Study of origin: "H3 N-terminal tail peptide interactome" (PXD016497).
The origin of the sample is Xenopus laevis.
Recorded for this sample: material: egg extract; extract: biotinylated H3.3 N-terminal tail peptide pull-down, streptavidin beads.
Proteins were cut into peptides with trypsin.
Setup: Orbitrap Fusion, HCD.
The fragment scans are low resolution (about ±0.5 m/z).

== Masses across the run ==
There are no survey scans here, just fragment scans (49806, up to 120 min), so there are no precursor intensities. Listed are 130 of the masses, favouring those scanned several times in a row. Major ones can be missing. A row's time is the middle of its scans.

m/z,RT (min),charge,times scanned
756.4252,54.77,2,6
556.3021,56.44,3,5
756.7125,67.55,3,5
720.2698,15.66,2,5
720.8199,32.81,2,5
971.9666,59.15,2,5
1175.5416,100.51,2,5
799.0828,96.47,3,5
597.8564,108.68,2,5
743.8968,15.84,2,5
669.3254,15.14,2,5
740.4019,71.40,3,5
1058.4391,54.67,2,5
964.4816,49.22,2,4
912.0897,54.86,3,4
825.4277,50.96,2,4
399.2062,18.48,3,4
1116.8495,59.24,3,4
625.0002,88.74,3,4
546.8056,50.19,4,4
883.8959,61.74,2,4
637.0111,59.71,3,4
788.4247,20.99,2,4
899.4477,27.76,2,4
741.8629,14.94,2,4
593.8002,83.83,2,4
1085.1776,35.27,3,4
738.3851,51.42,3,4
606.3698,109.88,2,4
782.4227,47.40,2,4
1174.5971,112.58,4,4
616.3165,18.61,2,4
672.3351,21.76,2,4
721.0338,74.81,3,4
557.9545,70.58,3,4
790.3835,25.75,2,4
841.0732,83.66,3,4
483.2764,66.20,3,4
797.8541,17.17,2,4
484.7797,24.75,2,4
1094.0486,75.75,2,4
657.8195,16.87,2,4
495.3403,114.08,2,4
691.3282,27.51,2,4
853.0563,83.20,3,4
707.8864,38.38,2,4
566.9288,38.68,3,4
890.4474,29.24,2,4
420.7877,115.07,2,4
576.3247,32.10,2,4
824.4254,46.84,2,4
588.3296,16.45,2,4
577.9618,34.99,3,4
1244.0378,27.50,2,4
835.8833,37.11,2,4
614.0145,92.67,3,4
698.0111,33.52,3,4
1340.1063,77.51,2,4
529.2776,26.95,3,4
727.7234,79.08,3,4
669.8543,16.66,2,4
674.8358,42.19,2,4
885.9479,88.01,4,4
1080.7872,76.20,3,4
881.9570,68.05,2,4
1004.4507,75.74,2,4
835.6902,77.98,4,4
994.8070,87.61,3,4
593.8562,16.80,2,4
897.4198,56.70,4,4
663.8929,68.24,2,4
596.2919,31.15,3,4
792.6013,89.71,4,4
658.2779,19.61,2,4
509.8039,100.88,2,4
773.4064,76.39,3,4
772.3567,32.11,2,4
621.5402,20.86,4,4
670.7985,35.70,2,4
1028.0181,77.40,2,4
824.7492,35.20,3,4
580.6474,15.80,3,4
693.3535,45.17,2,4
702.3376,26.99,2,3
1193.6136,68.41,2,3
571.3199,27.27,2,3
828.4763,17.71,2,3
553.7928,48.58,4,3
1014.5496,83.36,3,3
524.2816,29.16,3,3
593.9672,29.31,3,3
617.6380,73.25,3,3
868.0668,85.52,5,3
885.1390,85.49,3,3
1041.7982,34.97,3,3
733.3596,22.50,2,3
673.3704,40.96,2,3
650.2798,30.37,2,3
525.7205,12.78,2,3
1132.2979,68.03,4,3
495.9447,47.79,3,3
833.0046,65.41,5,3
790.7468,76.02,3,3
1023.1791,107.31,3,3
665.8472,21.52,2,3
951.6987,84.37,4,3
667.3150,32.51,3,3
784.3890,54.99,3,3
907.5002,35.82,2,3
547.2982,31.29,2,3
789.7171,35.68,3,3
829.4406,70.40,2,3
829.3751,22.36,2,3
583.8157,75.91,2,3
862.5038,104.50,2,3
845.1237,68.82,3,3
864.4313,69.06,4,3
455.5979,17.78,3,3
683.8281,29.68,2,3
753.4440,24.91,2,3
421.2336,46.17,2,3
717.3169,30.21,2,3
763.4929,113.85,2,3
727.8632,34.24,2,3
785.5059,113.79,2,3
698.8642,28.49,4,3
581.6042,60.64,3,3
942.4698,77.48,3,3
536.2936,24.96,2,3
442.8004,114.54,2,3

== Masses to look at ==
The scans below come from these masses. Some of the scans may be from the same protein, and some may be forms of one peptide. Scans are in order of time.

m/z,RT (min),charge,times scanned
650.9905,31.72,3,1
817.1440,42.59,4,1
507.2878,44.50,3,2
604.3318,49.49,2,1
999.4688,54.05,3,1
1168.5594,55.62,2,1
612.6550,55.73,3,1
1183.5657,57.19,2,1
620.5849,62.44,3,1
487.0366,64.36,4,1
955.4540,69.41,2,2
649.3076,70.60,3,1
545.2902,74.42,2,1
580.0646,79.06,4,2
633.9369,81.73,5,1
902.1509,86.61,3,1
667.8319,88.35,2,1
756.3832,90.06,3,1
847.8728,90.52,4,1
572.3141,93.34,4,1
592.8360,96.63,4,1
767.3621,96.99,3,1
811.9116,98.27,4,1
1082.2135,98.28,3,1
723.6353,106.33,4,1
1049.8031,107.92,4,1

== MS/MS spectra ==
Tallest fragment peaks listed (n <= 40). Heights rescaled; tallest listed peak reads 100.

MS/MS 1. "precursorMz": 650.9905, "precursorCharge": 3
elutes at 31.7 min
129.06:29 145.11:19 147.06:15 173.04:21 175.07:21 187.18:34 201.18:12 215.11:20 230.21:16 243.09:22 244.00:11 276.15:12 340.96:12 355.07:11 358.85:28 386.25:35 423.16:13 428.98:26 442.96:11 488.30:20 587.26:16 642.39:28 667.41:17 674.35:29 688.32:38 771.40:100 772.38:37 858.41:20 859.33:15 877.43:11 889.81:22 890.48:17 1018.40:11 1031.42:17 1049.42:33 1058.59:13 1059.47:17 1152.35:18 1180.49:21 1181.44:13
Proposed peptide: TAGSERDSSASMPSVIVTR
Est. probability: 0.99
Close rivals: nothing close
Protein: Mitotic deacetylase-associated SANT domain protein isoform X1 (mideas.L, A0A8J0TLL8)
Explained peaks: 175.07: y1; 276.15: y2; 488.30: y4; 587.26: y5; 674.35: y6; 771.40: y7; 386.25: y7(2+); 889.81: y17(2+); 173.04: b2; 230.21: b3; 1049.42: b11; 1180.49: b12; 1031.42: b11-H2O; 145.11: a2; 772.38: y7 iso1; 1181.44: b12 iso1

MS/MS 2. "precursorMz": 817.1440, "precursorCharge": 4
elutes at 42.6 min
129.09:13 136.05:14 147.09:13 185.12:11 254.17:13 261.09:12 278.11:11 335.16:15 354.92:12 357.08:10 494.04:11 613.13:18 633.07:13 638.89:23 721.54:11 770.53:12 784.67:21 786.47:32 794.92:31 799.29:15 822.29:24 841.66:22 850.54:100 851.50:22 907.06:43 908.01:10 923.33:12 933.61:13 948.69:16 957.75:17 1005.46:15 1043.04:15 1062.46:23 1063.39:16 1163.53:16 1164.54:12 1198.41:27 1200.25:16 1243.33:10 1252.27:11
Proposed peptide: QEEEARRATAASAAEAGITSTTGDDSDEALLK as its M+1 isotope
Est. probability: 0.90
Close rivals: nothing close
Protein: 26S proteasome non-ATPase regulatory subunit 4 (Xrpn10c, Q7ZTP3)
Explained peaks: 147.09: y1; 1005.46: y9; 1062.46: y10; 1163.53: y11; 786.47: b15(2+); 822.29: b16(2+); 850.54: b17(2+); 907.06: b18(2+); 957.75: b19(2+); 638.89: b19(3+); 129.09: y1-H2O; 948.69: b19-H2O(2+); 841.66: y26(3+) or b17-H2O(2+); 1063.39: y10 iso1; 1164.54: y11 iso1

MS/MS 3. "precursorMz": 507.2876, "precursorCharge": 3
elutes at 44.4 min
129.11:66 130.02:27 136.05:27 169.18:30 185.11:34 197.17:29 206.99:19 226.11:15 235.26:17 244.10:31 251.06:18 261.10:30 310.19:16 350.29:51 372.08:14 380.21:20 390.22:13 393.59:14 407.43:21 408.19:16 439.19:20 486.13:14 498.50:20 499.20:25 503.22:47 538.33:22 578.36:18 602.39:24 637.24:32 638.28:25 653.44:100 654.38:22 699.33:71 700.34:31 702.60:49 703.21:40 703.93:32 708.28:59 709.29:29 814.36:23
Proposed peptide: LHEGTVALPVLENK
Est. probability: 0.99
Close rivals: nothing close
Protein: tRNA wybutosine-synthesizing protein 2 homolog (trmt12.L, A0A1L8F6S2)
Explained peaks: 261.10: y2; 390.22: y3; 503.22: y4; 602.39: y5; 699.33: y6; 350.29: y6(2+); 703.93: y13(2+); 251.06: b2; 380.21: b3; 538.33: b5; 637.24: b6; 708.28: b7; 129.11: y1-H2O; 244.10: y2-NH3; 700.34: y6 iso1; 709.29: b7 iso1

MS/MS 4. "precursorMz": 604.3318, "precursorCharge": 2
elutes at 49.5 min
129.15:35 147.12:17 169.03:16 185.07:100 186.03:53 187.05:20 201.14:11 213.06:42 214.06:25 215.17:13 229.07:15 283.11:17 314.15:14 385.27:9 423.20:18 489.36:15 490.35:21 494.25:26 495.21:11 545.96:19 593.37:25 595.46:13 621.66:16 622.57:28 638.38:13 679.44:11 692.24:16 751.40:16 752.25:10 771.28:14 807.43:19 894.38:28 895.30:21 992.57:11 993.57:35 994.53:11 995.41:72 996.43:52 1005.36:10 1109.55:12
Proposed peptide: VLTSDVVAFEK
Est. probability: 0.99
Close rivals: nothing close
Protein: Signal recognition particle subunit SRP72 (srp72.S, Q6GNA6)
Explained peaks: 147.12: y1; 423.20: y3; 494.25: y4; 593.37: y5; 692.24: y6; 807.43: y7; 894.38: y8; 995.41: y9; 213.06: b2; 314.15: b3; 129.15: y1-H2O; 545.96: y10-H2O(2+); 185.07: a2; 595.46: parent-H2O(2+); 495.21: y4 iso1; 895.30: y8 iso1; 996.43: y9 iso1

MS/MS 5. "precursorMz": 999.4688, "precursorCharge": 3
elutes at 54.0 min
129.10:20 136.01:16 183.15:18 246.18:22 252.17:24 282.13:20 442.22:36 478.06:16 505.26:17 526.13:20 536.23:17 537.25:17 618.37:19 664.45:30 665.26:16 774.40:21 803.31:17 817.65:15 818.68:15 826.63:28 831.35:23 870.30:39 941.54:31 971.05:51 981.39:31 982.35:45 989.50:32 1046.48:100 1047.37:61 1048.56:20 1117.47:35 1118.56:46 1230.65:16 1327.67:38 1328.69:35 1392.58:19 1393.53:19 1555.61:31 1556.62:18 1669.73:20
Proposed peptide: AGEMHPLTDQSGSENDPLAGGTGGVIQTTR
Est. probability: 0.90
Close rivals: nothing close
Protein: Mitotic deacetylase-associated SANT domain protein isoform X1 (mideas.L, A0A8J0TLL8)
Explained peaks: 505.26: y4; 618.37: y5; 774.40: y7; 831.35: y8; 989.50: y10; 1046.48: y11; 1117.47: y12; 1230.65: y13; 1327.67: y14; 664.45: y14(2+); 870.30: y26(3+); 129.10: b2; 526.13: b5; 1669.73: b16; 826.63: b16-H2O(2+) or b16-NH3(2+); 1047.37: y11 iso1; 1328.69: y14 iso1

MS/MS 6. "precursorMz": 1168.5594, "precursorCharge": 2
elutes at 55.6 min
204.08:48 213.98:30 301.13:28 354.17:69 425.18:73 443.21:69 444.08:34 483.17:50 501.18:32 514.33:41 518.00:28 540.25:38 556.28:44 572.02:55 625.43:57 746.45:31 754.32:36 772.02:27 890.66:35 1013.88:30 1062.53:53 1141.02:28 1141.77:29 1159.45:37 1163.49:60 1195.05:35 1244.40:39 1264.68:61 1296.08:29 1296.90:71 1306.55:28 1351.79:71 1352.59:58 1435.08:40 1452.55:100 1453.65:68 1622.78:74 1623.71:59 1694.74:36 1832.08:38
Proposed peptide: AAAASAAEAGITSTTGDDSDEALLK
Est. probability: 0.90
Close rivals: nothing close
Protein: a variant or close relative of 26S proteasome non-ATPase regulatory subunit 4 (Xrpn10c, Q7ZTP3)
Explained peaks: 890.66: y8; 1062.53: y10; 1163.49: y11; 1264.68: y12; 1351.79: y13; 1452.55: y14; 1622.78: y16; 213.98: b3; 443.21: b6; 514.33: b7; 354.17: b5-H2O; 425.18: b6-H2O; 625.43: b8-H2O; 1159.45: parent-H2O(2+); 1352.59: y13 iso1; 1453.65: y14 iso1; 1623.71: y16 iso1

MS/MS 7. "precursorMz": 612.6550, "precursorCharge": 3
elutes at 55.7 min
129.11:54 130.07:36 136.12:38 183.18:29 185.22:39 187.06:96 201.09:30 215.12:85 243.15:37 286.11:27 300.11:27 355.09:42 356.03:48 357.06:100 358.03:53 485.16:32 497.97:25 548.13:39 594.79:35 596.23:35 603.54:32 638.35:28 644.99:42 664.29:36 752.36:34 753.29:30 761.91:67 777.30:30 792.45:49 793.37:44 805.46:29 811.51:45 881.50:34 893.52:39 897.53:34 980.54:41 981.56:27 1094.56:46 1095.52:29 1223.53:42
Proposed peptide: VDVDALENSTGATFIRK
Est. probability: 0.99
Close rivals: nothing close
Protein: Signal recognition particle subunit SRP72 (srp72.S, Q6GNA6)
Explained peaks: 664.29: y5; 792.45: y7; 893.52: y8; 980.54: y9; 1094.56: y10; 548.13: y10(2+); 1223.53: y11; 761.91: y14(2+); 811.51: y15(2+); 215.12: b2; 129.11: y1-H2O; 187.06: a2; 286.11: a3; 981.56: y9 iso1; 1095.52: y10 iso1

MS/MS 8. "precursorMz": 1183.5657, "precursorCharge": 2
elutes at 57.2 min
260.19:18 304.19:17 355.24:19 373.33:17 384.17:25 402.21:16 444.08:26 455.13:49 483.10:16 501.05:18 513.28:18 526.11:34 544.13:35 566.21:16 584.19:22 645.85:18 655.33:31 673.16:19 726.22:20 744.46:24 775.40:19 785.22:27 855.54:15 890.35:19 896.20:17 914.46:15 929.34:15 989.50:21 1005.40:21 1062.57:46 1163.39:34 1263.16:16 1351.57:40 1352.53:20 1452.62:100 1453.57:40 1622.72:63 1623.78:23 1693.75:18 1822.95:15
Proposed peptide: ATAASAAEAGITSTTGDDSDEALLK
Est. probability: 0.99
Close rivals: nothing close
Protein: 26S proteasome non-ATPase regulatory subunit 4 (Xrpn10c, Q7ZTP3)
Explained peaks: 260.19: y2; 373.33: y3; 444.08: y4; 775.40: y7; 890.35: y8; 1005.40: y9; 1062.57: y10; 1163.39: y11; 1351.57: y13; 1452.62: y14; 1622.72: y16; 1693.75: y17; 1822.95: y18; 402.21: b5; 544.13: b7; 673.16: b8; 744.46: b9; 914.46: b11; 355.24: y3-H2O; 384.17: b5-H2O; 455.13: b6-H2O; 526.11: b7-H2O; 655.33: b8-H2O; 726.22: b9-H2O; 896.20: b11-H2O; 1352.53: y13 iso1; 1453.57: y14 iso1; 1623.78: y16 iso1

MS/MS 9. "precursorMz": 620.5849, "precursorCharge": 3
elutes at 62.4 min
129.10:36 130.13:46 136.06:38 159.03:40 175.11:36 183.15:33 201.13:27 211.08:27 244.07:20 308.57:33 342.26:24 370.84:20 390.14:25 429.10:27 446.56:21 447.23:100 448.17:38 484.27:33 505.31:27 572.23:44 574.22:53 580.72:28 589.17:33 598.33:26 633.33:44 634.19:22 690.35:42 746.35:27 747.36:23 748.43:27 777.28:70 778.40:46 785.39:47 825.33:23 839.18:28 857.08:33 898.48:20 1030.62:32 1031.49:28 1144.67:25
Proposed peptide: not identified

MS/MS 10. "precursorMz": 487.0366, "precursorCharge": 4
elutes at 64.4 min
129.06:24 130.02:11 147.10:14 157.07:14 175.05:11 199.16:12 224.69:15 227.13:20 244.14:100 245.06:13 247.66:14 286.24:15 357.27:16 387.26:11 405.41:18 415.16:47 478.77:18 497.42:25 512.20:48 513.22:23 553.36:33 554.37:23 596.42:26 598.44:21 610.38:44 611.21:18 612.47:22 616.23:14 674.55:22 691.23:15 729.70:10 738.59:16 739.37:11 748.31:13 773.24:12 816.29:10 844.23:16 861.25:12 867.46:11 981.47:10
Proposed peptide: EREPPIDRIIQAGLIPK
Est. probability: 0.98
Close rivals: nothing close
Protein: Importin subunit alpha (kpna2.L, Q7ZYI0)
Explained peaks: 147.10: y1; 244.14: y2; 357.27: y3; 598.44: y6; 612.47: y11(2+); 478.77: y13(3+); 286.24: b2; 415.16: b3; 512.20: b4; 497.42: b8(2+); 610.38: b10(2+); 674.55: b11(2+); 738.59: b13(2+); 129.06: y1-H2O; 227.13: y2-NH3; 387.26: a3

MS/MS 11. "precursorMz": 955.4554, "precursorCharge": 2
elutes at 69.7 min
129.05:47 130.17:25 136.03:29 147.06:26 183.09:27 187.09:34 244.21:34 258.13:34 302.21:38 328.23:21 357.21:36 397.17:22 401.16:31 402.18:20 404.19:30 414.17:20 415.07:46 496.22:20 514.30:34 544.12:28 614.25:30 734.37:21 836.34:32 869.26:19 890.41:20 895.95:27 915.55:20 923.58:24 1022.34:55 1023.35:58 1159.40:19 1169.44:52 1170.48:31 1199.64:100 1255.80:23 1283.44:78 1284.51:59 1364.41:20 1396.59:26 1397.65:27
Proposed peptide: VSVDIINFGEEESNTEK
Est. probability: 0.99
Close rivals: nothing close
Protein: 26S proteasome non-ATPase regulatory subunit 4 (Xrpn10c, Q7ZTP3)
Explained peaks: 147.06: y1; 836.34: y7; 1022.34: y9; 1169.44: y10; 1283.44: y11; 1396.59: y12; 187.09: b2; 401.16: b4; 514.30: b5; 129.05: y1-H2O; 496.22: b5-H2O; 258.13: a3; 1170.48: y10 iso1; 1284.51: y11 iso1; 1397.65: y12 iso1

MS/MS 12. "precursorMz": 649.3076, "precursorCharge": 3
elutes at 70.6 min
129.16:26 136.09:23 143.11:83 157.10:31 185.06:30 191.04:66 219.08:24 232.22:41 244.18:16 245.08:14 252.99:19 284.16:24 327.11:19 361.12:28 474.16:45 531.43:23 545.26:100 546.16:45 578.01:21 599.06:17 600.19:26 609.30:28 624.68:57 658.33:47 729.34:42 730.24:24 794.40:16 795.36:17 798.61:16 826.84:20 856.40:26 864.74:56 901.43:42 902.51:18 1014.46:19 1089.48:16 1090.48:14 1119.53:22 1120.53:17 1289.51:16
Proposed peptide: SMDELNHDFQALALEGR
Est. probability: 0.99
Close rivals: nothing close
Protein: Pumilio homolog 1 (pum1, Q66KI6)
Explained peaks: 232.22: y2; 361.12: y3; 474.16: y4; 545.26: y5; 658.33: y6; 729.34: y7; 1119.53: y10; 864.74: y15(2+); 219.08: b2; 1089.48: b9; 609.30: b10(2+); 157.10: y1-H2O; 600.19: b10-H2O(2+); 191.04: a2; 546.16: y5 iso1; 730.24: y7 iso1; 1090.48: b9 iso1; 1120.53: y10 iso1

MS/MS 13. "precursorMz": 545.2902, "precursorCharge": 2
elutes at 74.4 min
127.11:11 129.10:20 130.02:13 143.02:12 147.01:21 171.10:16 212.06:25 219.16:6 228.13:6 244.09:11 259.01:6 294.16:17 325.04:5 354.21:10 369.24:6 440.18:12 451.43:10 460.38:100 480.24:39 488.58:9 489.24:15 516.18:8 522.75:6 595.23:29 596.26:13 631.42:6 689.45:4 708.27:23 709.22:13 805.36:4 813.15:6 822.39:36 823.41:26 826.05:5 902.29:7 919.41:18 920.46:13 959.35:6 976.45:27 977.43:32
Proposed peptide: LGPNLDWFK
Est. probability: 0.99
Close rivals: nothing close
Protein: NADH dehydrogenase [ubiquinone] 1 alpha subcomplex subunit 3 (ndufa3.S, A0A974CDT0)
Explained peaks: 147.01: y1; 294.16: y2; 480.24: y3; 595.23: y4; 708.27: y5; 822.39: y6; 919.41: y7; 460.38: y7(2+); 976.45: y8; 489.24: y8(2+); 171.10: b2; 129.10: y1-H2O; 805.36: y6-NH3; 902.29: y7-NH3; 451.43: y7-H2O(2+); 959.35: y8-NH3; 143.02: a2; 354.21: a4; 596.26: y4 iso1; 709.22: y5 iso1; 920.46: y7 iso1

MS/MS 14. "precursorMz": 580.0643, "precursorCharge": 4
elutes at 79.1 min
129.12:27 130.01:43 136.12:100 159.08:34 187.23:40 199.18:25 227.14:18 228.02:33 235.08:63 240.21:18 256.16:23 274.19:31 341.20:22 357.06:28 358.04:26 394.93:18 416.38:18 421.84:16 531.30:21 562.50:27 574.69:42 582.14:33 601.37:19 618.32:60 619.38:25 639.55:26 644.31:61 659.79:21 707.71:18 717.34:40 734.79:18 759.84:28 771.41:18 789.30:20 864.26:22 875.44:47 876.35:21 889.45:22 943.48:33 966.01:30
Proposed peptide: DGTIGEDTIRASLISAVSDKLR
Est. probability: 0.99
Close rivals: nothing close
Protein: MGC81040 protein (MGC81040, Q6NUD5)
Explained peaks: 416.38: y3; 531.30: y4; 618.32: y5; 717.34: y6; 394.93: y7(2+); 875.44: y8; 966.01: y18(2+); 644.31: y18(3+); 734.79: y21(3+); 274.19: b3; 789.30: b8; 601.37: y5-NH3; 256.16: b3-H2O; 771.41: y7-NH3 or b8-H2O; 619.38: y5 iso1; 876.35: y8 iso1

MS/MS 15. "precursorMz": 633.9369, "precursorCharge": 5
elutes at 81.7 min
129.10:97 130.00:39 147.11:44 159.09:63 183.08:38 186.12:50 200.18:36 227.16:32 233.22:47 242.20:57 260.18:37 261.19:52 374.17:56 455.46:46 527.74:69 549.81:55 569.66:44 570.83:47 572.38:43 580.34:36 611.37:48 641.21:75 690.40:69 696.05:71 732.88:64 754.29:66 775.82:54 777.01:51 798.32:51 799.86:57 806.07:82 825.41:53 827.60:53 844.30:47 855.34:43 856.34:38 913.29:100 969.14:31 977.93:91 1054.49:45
Proposed peptide: (+42.01)-SVFHQLAQQMEDVSGDRGVLKEVIRPGK
Est. probability: 0.90
Close rivals: nothing close
Protein: peptidylprolyl isomerase (fkbp6.L, Q6INU1)
Explained peaks: 147.11: y1; 798.32: y7; 806.07: y15(2+); 855.34: y16(2+); 570.83: y16(3+); 913.29: y17(2+); 977.93: y18(2+); 641.21: b5; 754.29: b6; 825.41: b7; 129.10: y1-H2O; 186.12: y2-H2O

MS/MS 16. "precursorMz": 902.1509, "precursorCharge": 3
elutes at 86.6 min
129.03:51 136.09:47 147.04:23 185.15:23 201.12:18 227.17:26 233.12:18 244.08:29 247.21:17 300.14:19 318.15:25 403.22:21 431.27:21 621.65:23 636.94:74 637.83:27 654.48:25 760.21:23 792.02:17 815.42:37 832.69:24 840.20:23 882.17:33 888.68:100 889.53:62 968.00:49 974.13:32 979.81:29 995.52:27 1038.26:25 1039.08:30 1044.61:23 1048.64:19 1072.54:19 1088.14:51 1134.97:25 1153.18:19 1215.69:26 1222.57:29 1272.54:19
Proposed peptide: LFGLVVKDIEAMDPSILRGEQSTGK as its M+1 isotope
Est. probability: 0.90
Close rivals: nothing close
Protein: Vesicle-fusing ATPase (nsf.L, A0A8J1LQF9)
Explained peaks: 147.04: y1; 1272.54: y12; 636.94: y12(2+); 760.21: y14(2+); 974.13: y18(2+); 1038.26: y19(2+); 1222.57: y23(2+); 815.42: y23(3+); 318.15: b3; 431.27: b4; 129.03: y1-H2O; 300.14: b3-H2O; 233.12: a2; 403.22: a4

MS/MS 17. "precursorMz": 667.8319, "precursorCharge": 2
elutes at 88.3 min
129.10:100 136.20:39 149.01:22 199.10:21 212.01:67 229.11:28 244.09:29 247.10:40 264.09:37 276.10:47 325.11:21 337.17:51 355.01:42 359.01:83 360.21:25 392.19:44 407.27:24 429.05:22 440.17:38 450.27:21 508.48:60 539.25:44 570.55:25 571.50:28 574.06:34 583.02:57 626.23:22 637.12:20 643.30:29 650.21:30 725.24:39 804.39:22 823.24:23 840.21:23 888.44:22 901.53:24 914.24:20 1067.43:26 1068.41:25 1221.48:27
Compared with scan 13, this peptide measures about 245.08 Da heavier. Shifted by that mass: scan 13's y1 to 392.19 (y3 here), y2 to 539.25 (y4 here), y3 to 725.24 (y5 here), y4 to 840.21 (y6 here), y6 to 1067.43 (y8 here).
Proposed peptide: LGPNLDWFKNM
Est. probability: 0.99
Close rivals: nothing close
Protein: NADH dehydrogenase [ubiquinone] 1 alpha subcomplex subunit 3 (ndufa3.S, A0A974CDT0)
Explained peaks: 264.09: y2; 392.19: y3; 539.25: y4; 725.24: y5; 840.21: y6; 1067.43: y8; 583.02: y9(2+); 1221.48: y10; 823.24: y6-NH3

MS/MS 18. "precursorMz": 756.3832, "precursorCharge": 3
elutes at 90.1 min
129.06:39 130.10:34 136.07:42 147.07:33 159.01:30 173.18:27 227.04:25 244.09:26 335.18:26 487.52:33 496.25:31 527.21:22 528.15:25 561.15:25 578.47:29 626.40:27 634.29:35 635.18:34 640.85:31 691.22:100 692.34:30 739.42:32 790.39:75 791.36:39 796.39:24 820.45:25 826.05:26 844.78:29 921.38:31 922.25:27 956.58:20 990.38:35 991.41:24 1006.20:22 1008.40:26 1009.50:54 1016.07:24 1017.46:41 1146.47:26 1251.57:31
Proposed peptide: RFNTDWTSLENLVLQDSTK
Est. probability: 0.99
Close rivals: nothing close
Protein: procollagen-proline 4-dioxygenase (p4ha2.L, A0A8J0UNS3)
Explained peaks: 147.07: y1; 335.18: y3; 691.22: y6; 790.39: y7; 1017.46: y9; 1146.47: y10; 634.29: b5; 820.45: b6; 921.38: b7; 1008.40: b8; 739.42: b12(2+); 990.38: b8-H2O; 129.06: a1 or y1-H2O; 561.15: b9(2+) or y5-NH3; 159.01: Imm-W; 692.34: y6 iso1; 791.36: y7 iso1

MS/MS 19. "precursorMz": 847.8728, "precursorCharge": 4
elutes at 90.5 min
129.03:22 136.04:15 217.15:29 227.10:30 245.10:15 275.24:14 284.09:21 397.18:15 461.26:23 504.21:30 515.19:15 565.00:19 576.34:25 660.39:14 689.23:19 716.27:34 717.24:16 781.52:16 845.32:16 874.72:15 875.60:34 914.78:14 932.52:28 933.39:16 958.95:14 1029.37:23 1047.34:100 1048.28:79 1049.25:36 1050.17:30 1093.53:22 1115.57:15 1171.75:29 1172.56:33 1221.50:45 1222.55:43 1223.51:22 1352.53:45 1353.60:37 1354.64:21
Proposed peptide: MRSEPDESDPFSFDGPEIM(+15.99)GCT(-18.01)GCLIDWKK
Est. probability: 0.15
Close rivals: MRSEPDESDPFSFDGPE(-18.01)IM(+15.99)GCTGCLIDWKK (0.10); MRSEPDESDPFSFD(-18.01)GPEIM(+15.99)GCTGCLIDWKK (0.05); other (0.70)
Protein: Nucleosome assembly protein 1-like 1-A (nap1l1-a, Q4U0Y4) (or a close relative), if the peptide is right
Explained peaks (first sequence): 275.24: y2; 461.26: y3; 576.34: y4; 689.23: y5; 1352.53: y12; 874.72: y16(2+); 932.52: y17(2+); 1171.75: y21(2+); 781.52: y21(3+); 504.21: b4; 716.27: b6; 845.32: b7; 1047.34: b9; 1172.56: b21(2+); 1029.37: b9-H2O; 717.24: b6 iso1; 1048.28: b9 iso1; 1353.60: y12 iso1

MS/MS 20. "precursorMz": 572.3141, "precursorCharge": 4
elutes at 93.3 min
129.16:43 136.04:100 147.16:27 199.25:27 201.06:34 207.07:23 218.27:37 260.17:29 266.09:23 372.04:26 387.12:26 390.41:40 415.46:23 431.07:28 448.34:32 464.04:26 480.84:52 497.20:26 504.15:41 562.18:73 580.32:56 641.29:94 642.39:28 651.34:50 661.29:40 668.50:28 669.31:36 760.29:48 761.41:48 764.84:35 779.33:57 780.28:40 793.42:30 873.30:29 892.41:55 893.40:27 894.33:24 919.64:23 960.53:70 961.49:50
Proposed peptide: DIHTLAQLISAYSLVDAEKAK
Est. probability: 0.99
Close rivals: nothing close
Protein: Signal recognition particle subunit SRP72 (srp72.S, Q6GNA6)
Explained peaks: 147.16: y1; 218.27: y2; 661.29: y6; 760.29: y7; 873.30: y8; 960.53: y9; 480.84: y9(2+); 562.18: y10(2+); 580.32: b5; 651.34: b6; 779.33: b7; 390.41: b7(2+); 892.41: b8; 201.06: a2; 641.29: y12(2+) or y18(3+); 136.04: Imm-Y; 893.40: b8 iso1; 961.49: y9 iso1

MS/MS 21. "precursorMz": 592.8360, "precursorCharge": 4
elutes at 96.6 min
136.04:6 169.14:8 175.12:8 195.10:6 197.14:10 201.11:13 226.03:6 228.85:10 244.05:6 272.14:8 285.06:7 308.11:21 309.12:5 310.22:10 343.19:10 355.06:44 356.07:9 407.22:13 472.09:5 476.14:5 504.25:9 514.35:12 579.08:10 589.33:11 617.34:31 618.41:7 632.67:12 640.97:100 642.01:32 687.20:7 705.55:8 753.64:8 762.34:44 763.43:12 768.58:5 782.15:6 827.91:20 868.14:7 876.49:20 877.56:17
Proposed peptide: IQTEIQTEIQPKIKTEMLPK
Est. probability: 0.65
Close rivals: other (0.35)
Protein: Ig-like domain-containing protein (XELAEV_18040491mg, A0A974H9E3), if the peptide is right
Explained peaks: 244.05: y2; 617.34: y5; 476.14: y12(3+); 343.19: b3; 472.09: b4; 640.97: b11(2+); 705.55: b12(2+); 762.34: b13(2+); 876.49: b15(2+); 618.41: y5 iso1

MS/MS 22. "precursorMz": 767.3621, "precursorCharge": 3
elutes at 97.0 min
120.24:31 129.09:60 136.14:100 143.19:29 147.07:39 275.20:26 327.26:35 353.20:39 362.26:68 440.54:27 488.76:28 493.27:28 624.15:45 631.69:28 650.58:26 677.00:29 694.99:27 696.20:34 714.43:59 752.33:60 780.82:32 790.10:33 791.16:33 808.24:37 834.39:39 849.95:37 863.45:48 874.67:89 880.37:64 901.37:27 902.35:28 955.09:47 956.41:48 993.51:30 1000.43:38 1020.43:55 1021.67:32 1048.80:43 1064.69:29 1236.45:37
Proposed peptide: AVGVSQLDMYGDALQQMMSQK
Est. probability: 0.99
Close rivals: nothing close
Protein: Mitotic deacetylase-associated SANT domain protein isoform X1 (mideas.L, A0A8J0TLL8)
Explained peaks: 147.07: y1; 275.20: y2; 362.26: y3; 493.27: y4; 624.15: y5; 752.33: y6; 880.37: y7; 440.54: y7(2+); 993.51: y8; 327.26: b4; 901.37: b9; 129.09: y1-H2O; 143.19: a2; 1064.69: y9 or b10; 1236.45: y11 or b12; 136.14: Imm-Y

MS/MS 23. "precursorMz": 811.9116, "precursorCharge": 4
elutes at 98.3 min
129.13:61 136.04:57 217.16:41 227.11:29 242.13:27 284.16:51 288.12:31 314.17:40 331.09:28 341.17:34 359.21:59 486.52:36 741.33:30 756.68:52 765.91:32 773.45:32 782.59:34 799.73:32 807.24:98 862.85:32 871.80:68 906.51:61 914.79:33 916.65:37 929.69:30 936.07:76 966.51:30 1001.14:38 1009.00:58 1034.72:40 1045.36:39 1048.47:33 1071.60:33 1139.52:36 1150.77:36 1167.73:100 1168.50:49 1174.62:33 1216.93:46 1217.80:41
Proposed peptide: SEAAVAPWVGYNEEETIQQQILALSADRR
Est. probability: 0.90
Close rivals: nothing close
Protein: Synapse-associated protein 1 (syap1.S, Q7ZYD8)
Explained peaks: 331.09: y2; 756.68: y13(2+); 807.24: y14(2+); 871.80: y15(2+); 936.07: y16(2+); 1139.52: y19(2+); 1167.73: y20(2+); 1216.93: y21(2+); 906.51: y23(3+); 929.69: y24(3+); 217.16: b2; 288.12: b3; 359.21: b4; 341.17: b4-H2O; 136.04: Imm-Y

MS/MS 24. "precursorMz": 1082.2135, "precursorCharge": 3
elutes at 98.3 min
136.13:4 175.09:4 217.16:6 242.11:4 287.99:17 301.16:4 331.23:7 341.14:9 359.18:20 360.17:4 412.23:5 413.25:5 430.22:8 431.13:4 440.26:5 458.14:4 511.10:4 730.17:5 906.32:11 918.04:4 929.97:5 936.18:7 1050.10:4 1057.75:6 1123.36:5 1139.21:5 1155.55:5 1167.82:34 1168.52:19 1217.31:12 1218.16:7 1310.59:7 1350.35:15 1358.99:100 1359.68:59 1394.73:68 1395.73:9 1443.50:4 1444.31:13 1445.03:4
Same neutral mass as scan 23, in a different charge state and at about the same time. The peaks in common include scan 23's b4, y2, y16(2+), y19(2+), y20(2+), y21(2+), y23(3+) and y24(3+).
Proposed peptide: SEAAVAPWVGYNEEETIQQQILALSADRR
Est. probability: 0.90
Close rivals: nothing close
Protein: Synapse-associated protein 1 (syap1.S, Q7ZYD8)
Explained peaks: 175.09: y1; 331.23: y2; 936.18: y16(2+); 1057.75: y18(2+); 1139.21: y19(2+); 1167.82: y20(2+); 1217.31: y21(2+); 1310.59: y22(2+); 1358.99: y23(2+); 906.32: y23(3+); 929.97: y24(3+); 217.16: b2; 287.99: b3; 359.18: b4; 458.14: b5; 341.14: b4-H2O; 440.26: b5-H2O; 430.22: a5; 136.13: Imm-Y; 360.17: b4 iso1

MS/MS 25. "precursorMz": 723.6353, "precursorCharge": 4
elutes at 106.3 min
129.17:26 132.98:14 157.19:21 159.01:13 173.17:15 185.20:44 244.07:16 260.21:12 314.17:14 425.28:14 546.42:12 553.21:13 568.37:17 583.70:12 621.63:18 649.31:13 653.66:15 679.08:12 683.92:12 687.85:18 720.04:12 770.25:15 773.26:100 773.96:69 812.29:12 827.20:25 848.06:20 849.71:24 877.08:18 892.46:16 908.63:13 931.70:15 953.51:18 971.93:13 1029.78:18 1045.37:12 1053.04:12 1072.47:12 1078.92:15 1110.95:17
Proposed peptide: ALEFIPPDQQVINEMVRELDGHVLK as its M+1 isotope
Est. probability: 0.90
Close rivals: nothing close
Protein: Pumilio homolog 1 (pum1, Q66KI6)
Explained peaks: 260.21: y2; 553.21: y5; 770.25: y13(2+); 827.20: y14(2+); 1110.95: y19(2+); 773.26: y20(3+); 185.20: b2; 314.17: b3; 129.17: y1-H2O; 892.46: y8-H2O; 931.70: y16-H2O(2+); 157.19: a2

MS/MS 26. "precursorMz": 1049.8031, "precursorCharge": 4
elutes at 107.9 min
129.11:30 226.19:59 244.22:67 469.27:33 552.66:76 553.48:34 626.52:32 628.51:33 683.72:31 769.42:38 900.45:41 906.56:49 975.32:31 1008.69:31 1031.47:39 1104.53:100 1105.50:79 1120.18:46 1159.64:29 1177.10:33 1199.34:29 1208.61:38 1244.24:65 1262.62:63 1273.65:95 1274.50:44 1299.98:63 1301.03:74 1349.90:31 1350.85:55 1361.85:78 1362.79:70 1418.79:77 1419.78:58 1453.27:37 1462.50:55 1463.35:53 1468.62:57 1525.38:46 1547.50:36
Proposed peptide: ARQLTAQMMQNPQVLAALQERLDDLVGTPTGYIESLPK
Est. probability: 0.90
Close rivals: nothing close
Protein: Nucleosome assembly protein 1-like 1-A (nap1l1-a, Q4U0Y4) (or a close relative)
Explained peaks: 244.22: y2; 906.56: y8; 1104.53: y10; 1262.62: y12; 1299.98: y24(2+); 1349.90: y25(2+); 1462.50: y27(2+); 975.32: y27(3+); 469.27: b4; 769.42: b7; 900.45: b8; 1031.47: b9; 1159.64: b10; 1273.65: b11; 1350.85: b37(3+); 129.11: y1-H2O; 226.19: y2-H2O; 1199.34: y22-H2O(2+); 1208.61: y22(2+) or b33(3+); 1361.85: b24(2+) or y13; 1105.50: y10 iso1; 1274.50: b11 iso1

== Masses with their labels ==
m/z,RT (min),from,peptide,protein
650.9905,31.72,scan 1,TAGSERDSSASMPSVIVTR,mideas.L
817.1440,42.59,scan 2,QEEEARRATAASAAEAGITSTTGDDSDEALLK as its M+1 isotope,Xrpn10c
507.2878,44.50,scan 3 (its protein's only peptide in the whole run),LHEGTVALPVLENK,trmt12.L (rests on one peptide)
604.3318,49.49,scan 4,VLTSDVVAFEK,srp72.S
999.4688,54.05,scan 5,AGEMHPLTDQSGSENDPLAGGTGGVIQTTR,mideas.L
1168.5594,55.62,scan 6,AAAASAAEAGITSTTGDDSDEALLK,a variant or close relative of Xrpn10c
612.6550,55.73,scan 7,VDVDALENSTGATFIRK,srp72.S
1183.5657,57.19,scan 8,ATAASAAEAGITSTTGDDSDEALLK,Xrpn10c
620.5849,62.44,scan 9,unlabelled,-
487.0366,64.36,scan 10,EREPPIDRIIQAGLIPK,kpna2.L
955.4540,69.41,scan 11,VSVDIINFGEEESNTEK,Xrpn10c
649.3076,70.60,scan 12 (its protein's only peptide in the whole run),SMDELNHDFQALALEGR,pum1 (rests on one peptide)
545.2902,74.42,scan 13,LGPNLDWFK,ndufa3.S
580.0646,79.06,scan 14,DGTIGEDTIRASLISAVSDKLR,MGC81040 protein (Q6NUD5)
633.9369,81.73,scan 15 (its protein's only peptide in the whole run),(+42.01)-SVFHQLAQQMEDVSGDRGVLKEVIRPGK,fkbp6.L (rests on one peptide)
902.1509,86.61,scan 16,LFGLVVKDIEAMDPSILRGEQSTGK as its M+1 isotope,nsf.L
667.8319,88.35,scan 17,LGPNLDWFKNM,ndufa3.S
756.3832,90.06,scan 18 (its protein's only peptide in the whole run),RFNTDWTSLENLVLQDSTK,p4ha2.L (rests on one peptide)
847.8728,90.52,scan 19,MRSEPDESDPFSFDGPEIM(+15.99)GCT(-18.01)GCLIDWKK (only a guess),"nap1l1-a (or a close relative), if the peptide is right"
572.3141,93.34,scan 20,DIHTLAQLISAYSLVDAEKAK,srp72.S
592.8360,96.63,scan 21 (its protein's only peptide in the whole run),IQTEIQTEIQPKIKTEMLPK (uncertain),"Ig-like domain-containing protein (A0A974H9E3), if the peptide is right (rests on one peptide)"
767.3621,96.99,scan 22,AVGVSQLDMYGDALQQMMSQK,mideas.L
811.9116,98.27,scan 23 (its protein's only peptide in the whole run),SEAAVAPWVGYNEEETIQQQILALSADRR,syap1.S (rests on one peptide)
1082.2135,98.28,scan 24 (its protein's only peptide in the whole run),SEAAVAPWVGYNEEETIQQQILALSADRR,syap1.S (rests on one peptide)
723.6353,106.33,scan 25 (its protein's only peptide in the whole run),ALEFIPPDQQVINEMVRELDGHVLK as its M+1 isotope,pum1 (rests on one peptide)
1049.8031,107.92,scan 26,ARQLTAQMMQNPQVLAALQERLDDLVGTPTGYIESLPK,nap1l1-a (or a close relative)

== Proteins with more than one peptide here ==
- Scans 1, 5 and 22: 3 peptides of Mitotic deacetylase-associated SANT domain protein isoform X1 (mideas.L, A0A8J0TLL8). These scans cover residues 140-160, 402-431 and 523-541 of its 1080 residues.
- Scans 2, 6, 8 and 11: 4 peptides of 26S proteasome non-ATPase regulatory subunit 4 (Xrpn10c, Q7ZTP3) or of its close relatives.
- Scans 4, 7 and 20: 3 peptides of Signal recognition particle subunit SRP72 (srp72.S, Q6GNA6). These scans cover residues 75-85, 481-501 and 517-533 of its 673 residues.
- Scans 12 and 25: 2 peptides of Pumilio homolog 1 (pum1, Q66KI6). These scans cover residues 125-141 and 943-967 of its 1190 residues.
- Scans 13 and 17: 2 peptides of NADH dehydrogenase [ubiquinone] 1 alpha subcomplex subunit 3 (ndufa3.S, A0A974CDT0). These scans cover residues 76-86 of its 86 residues.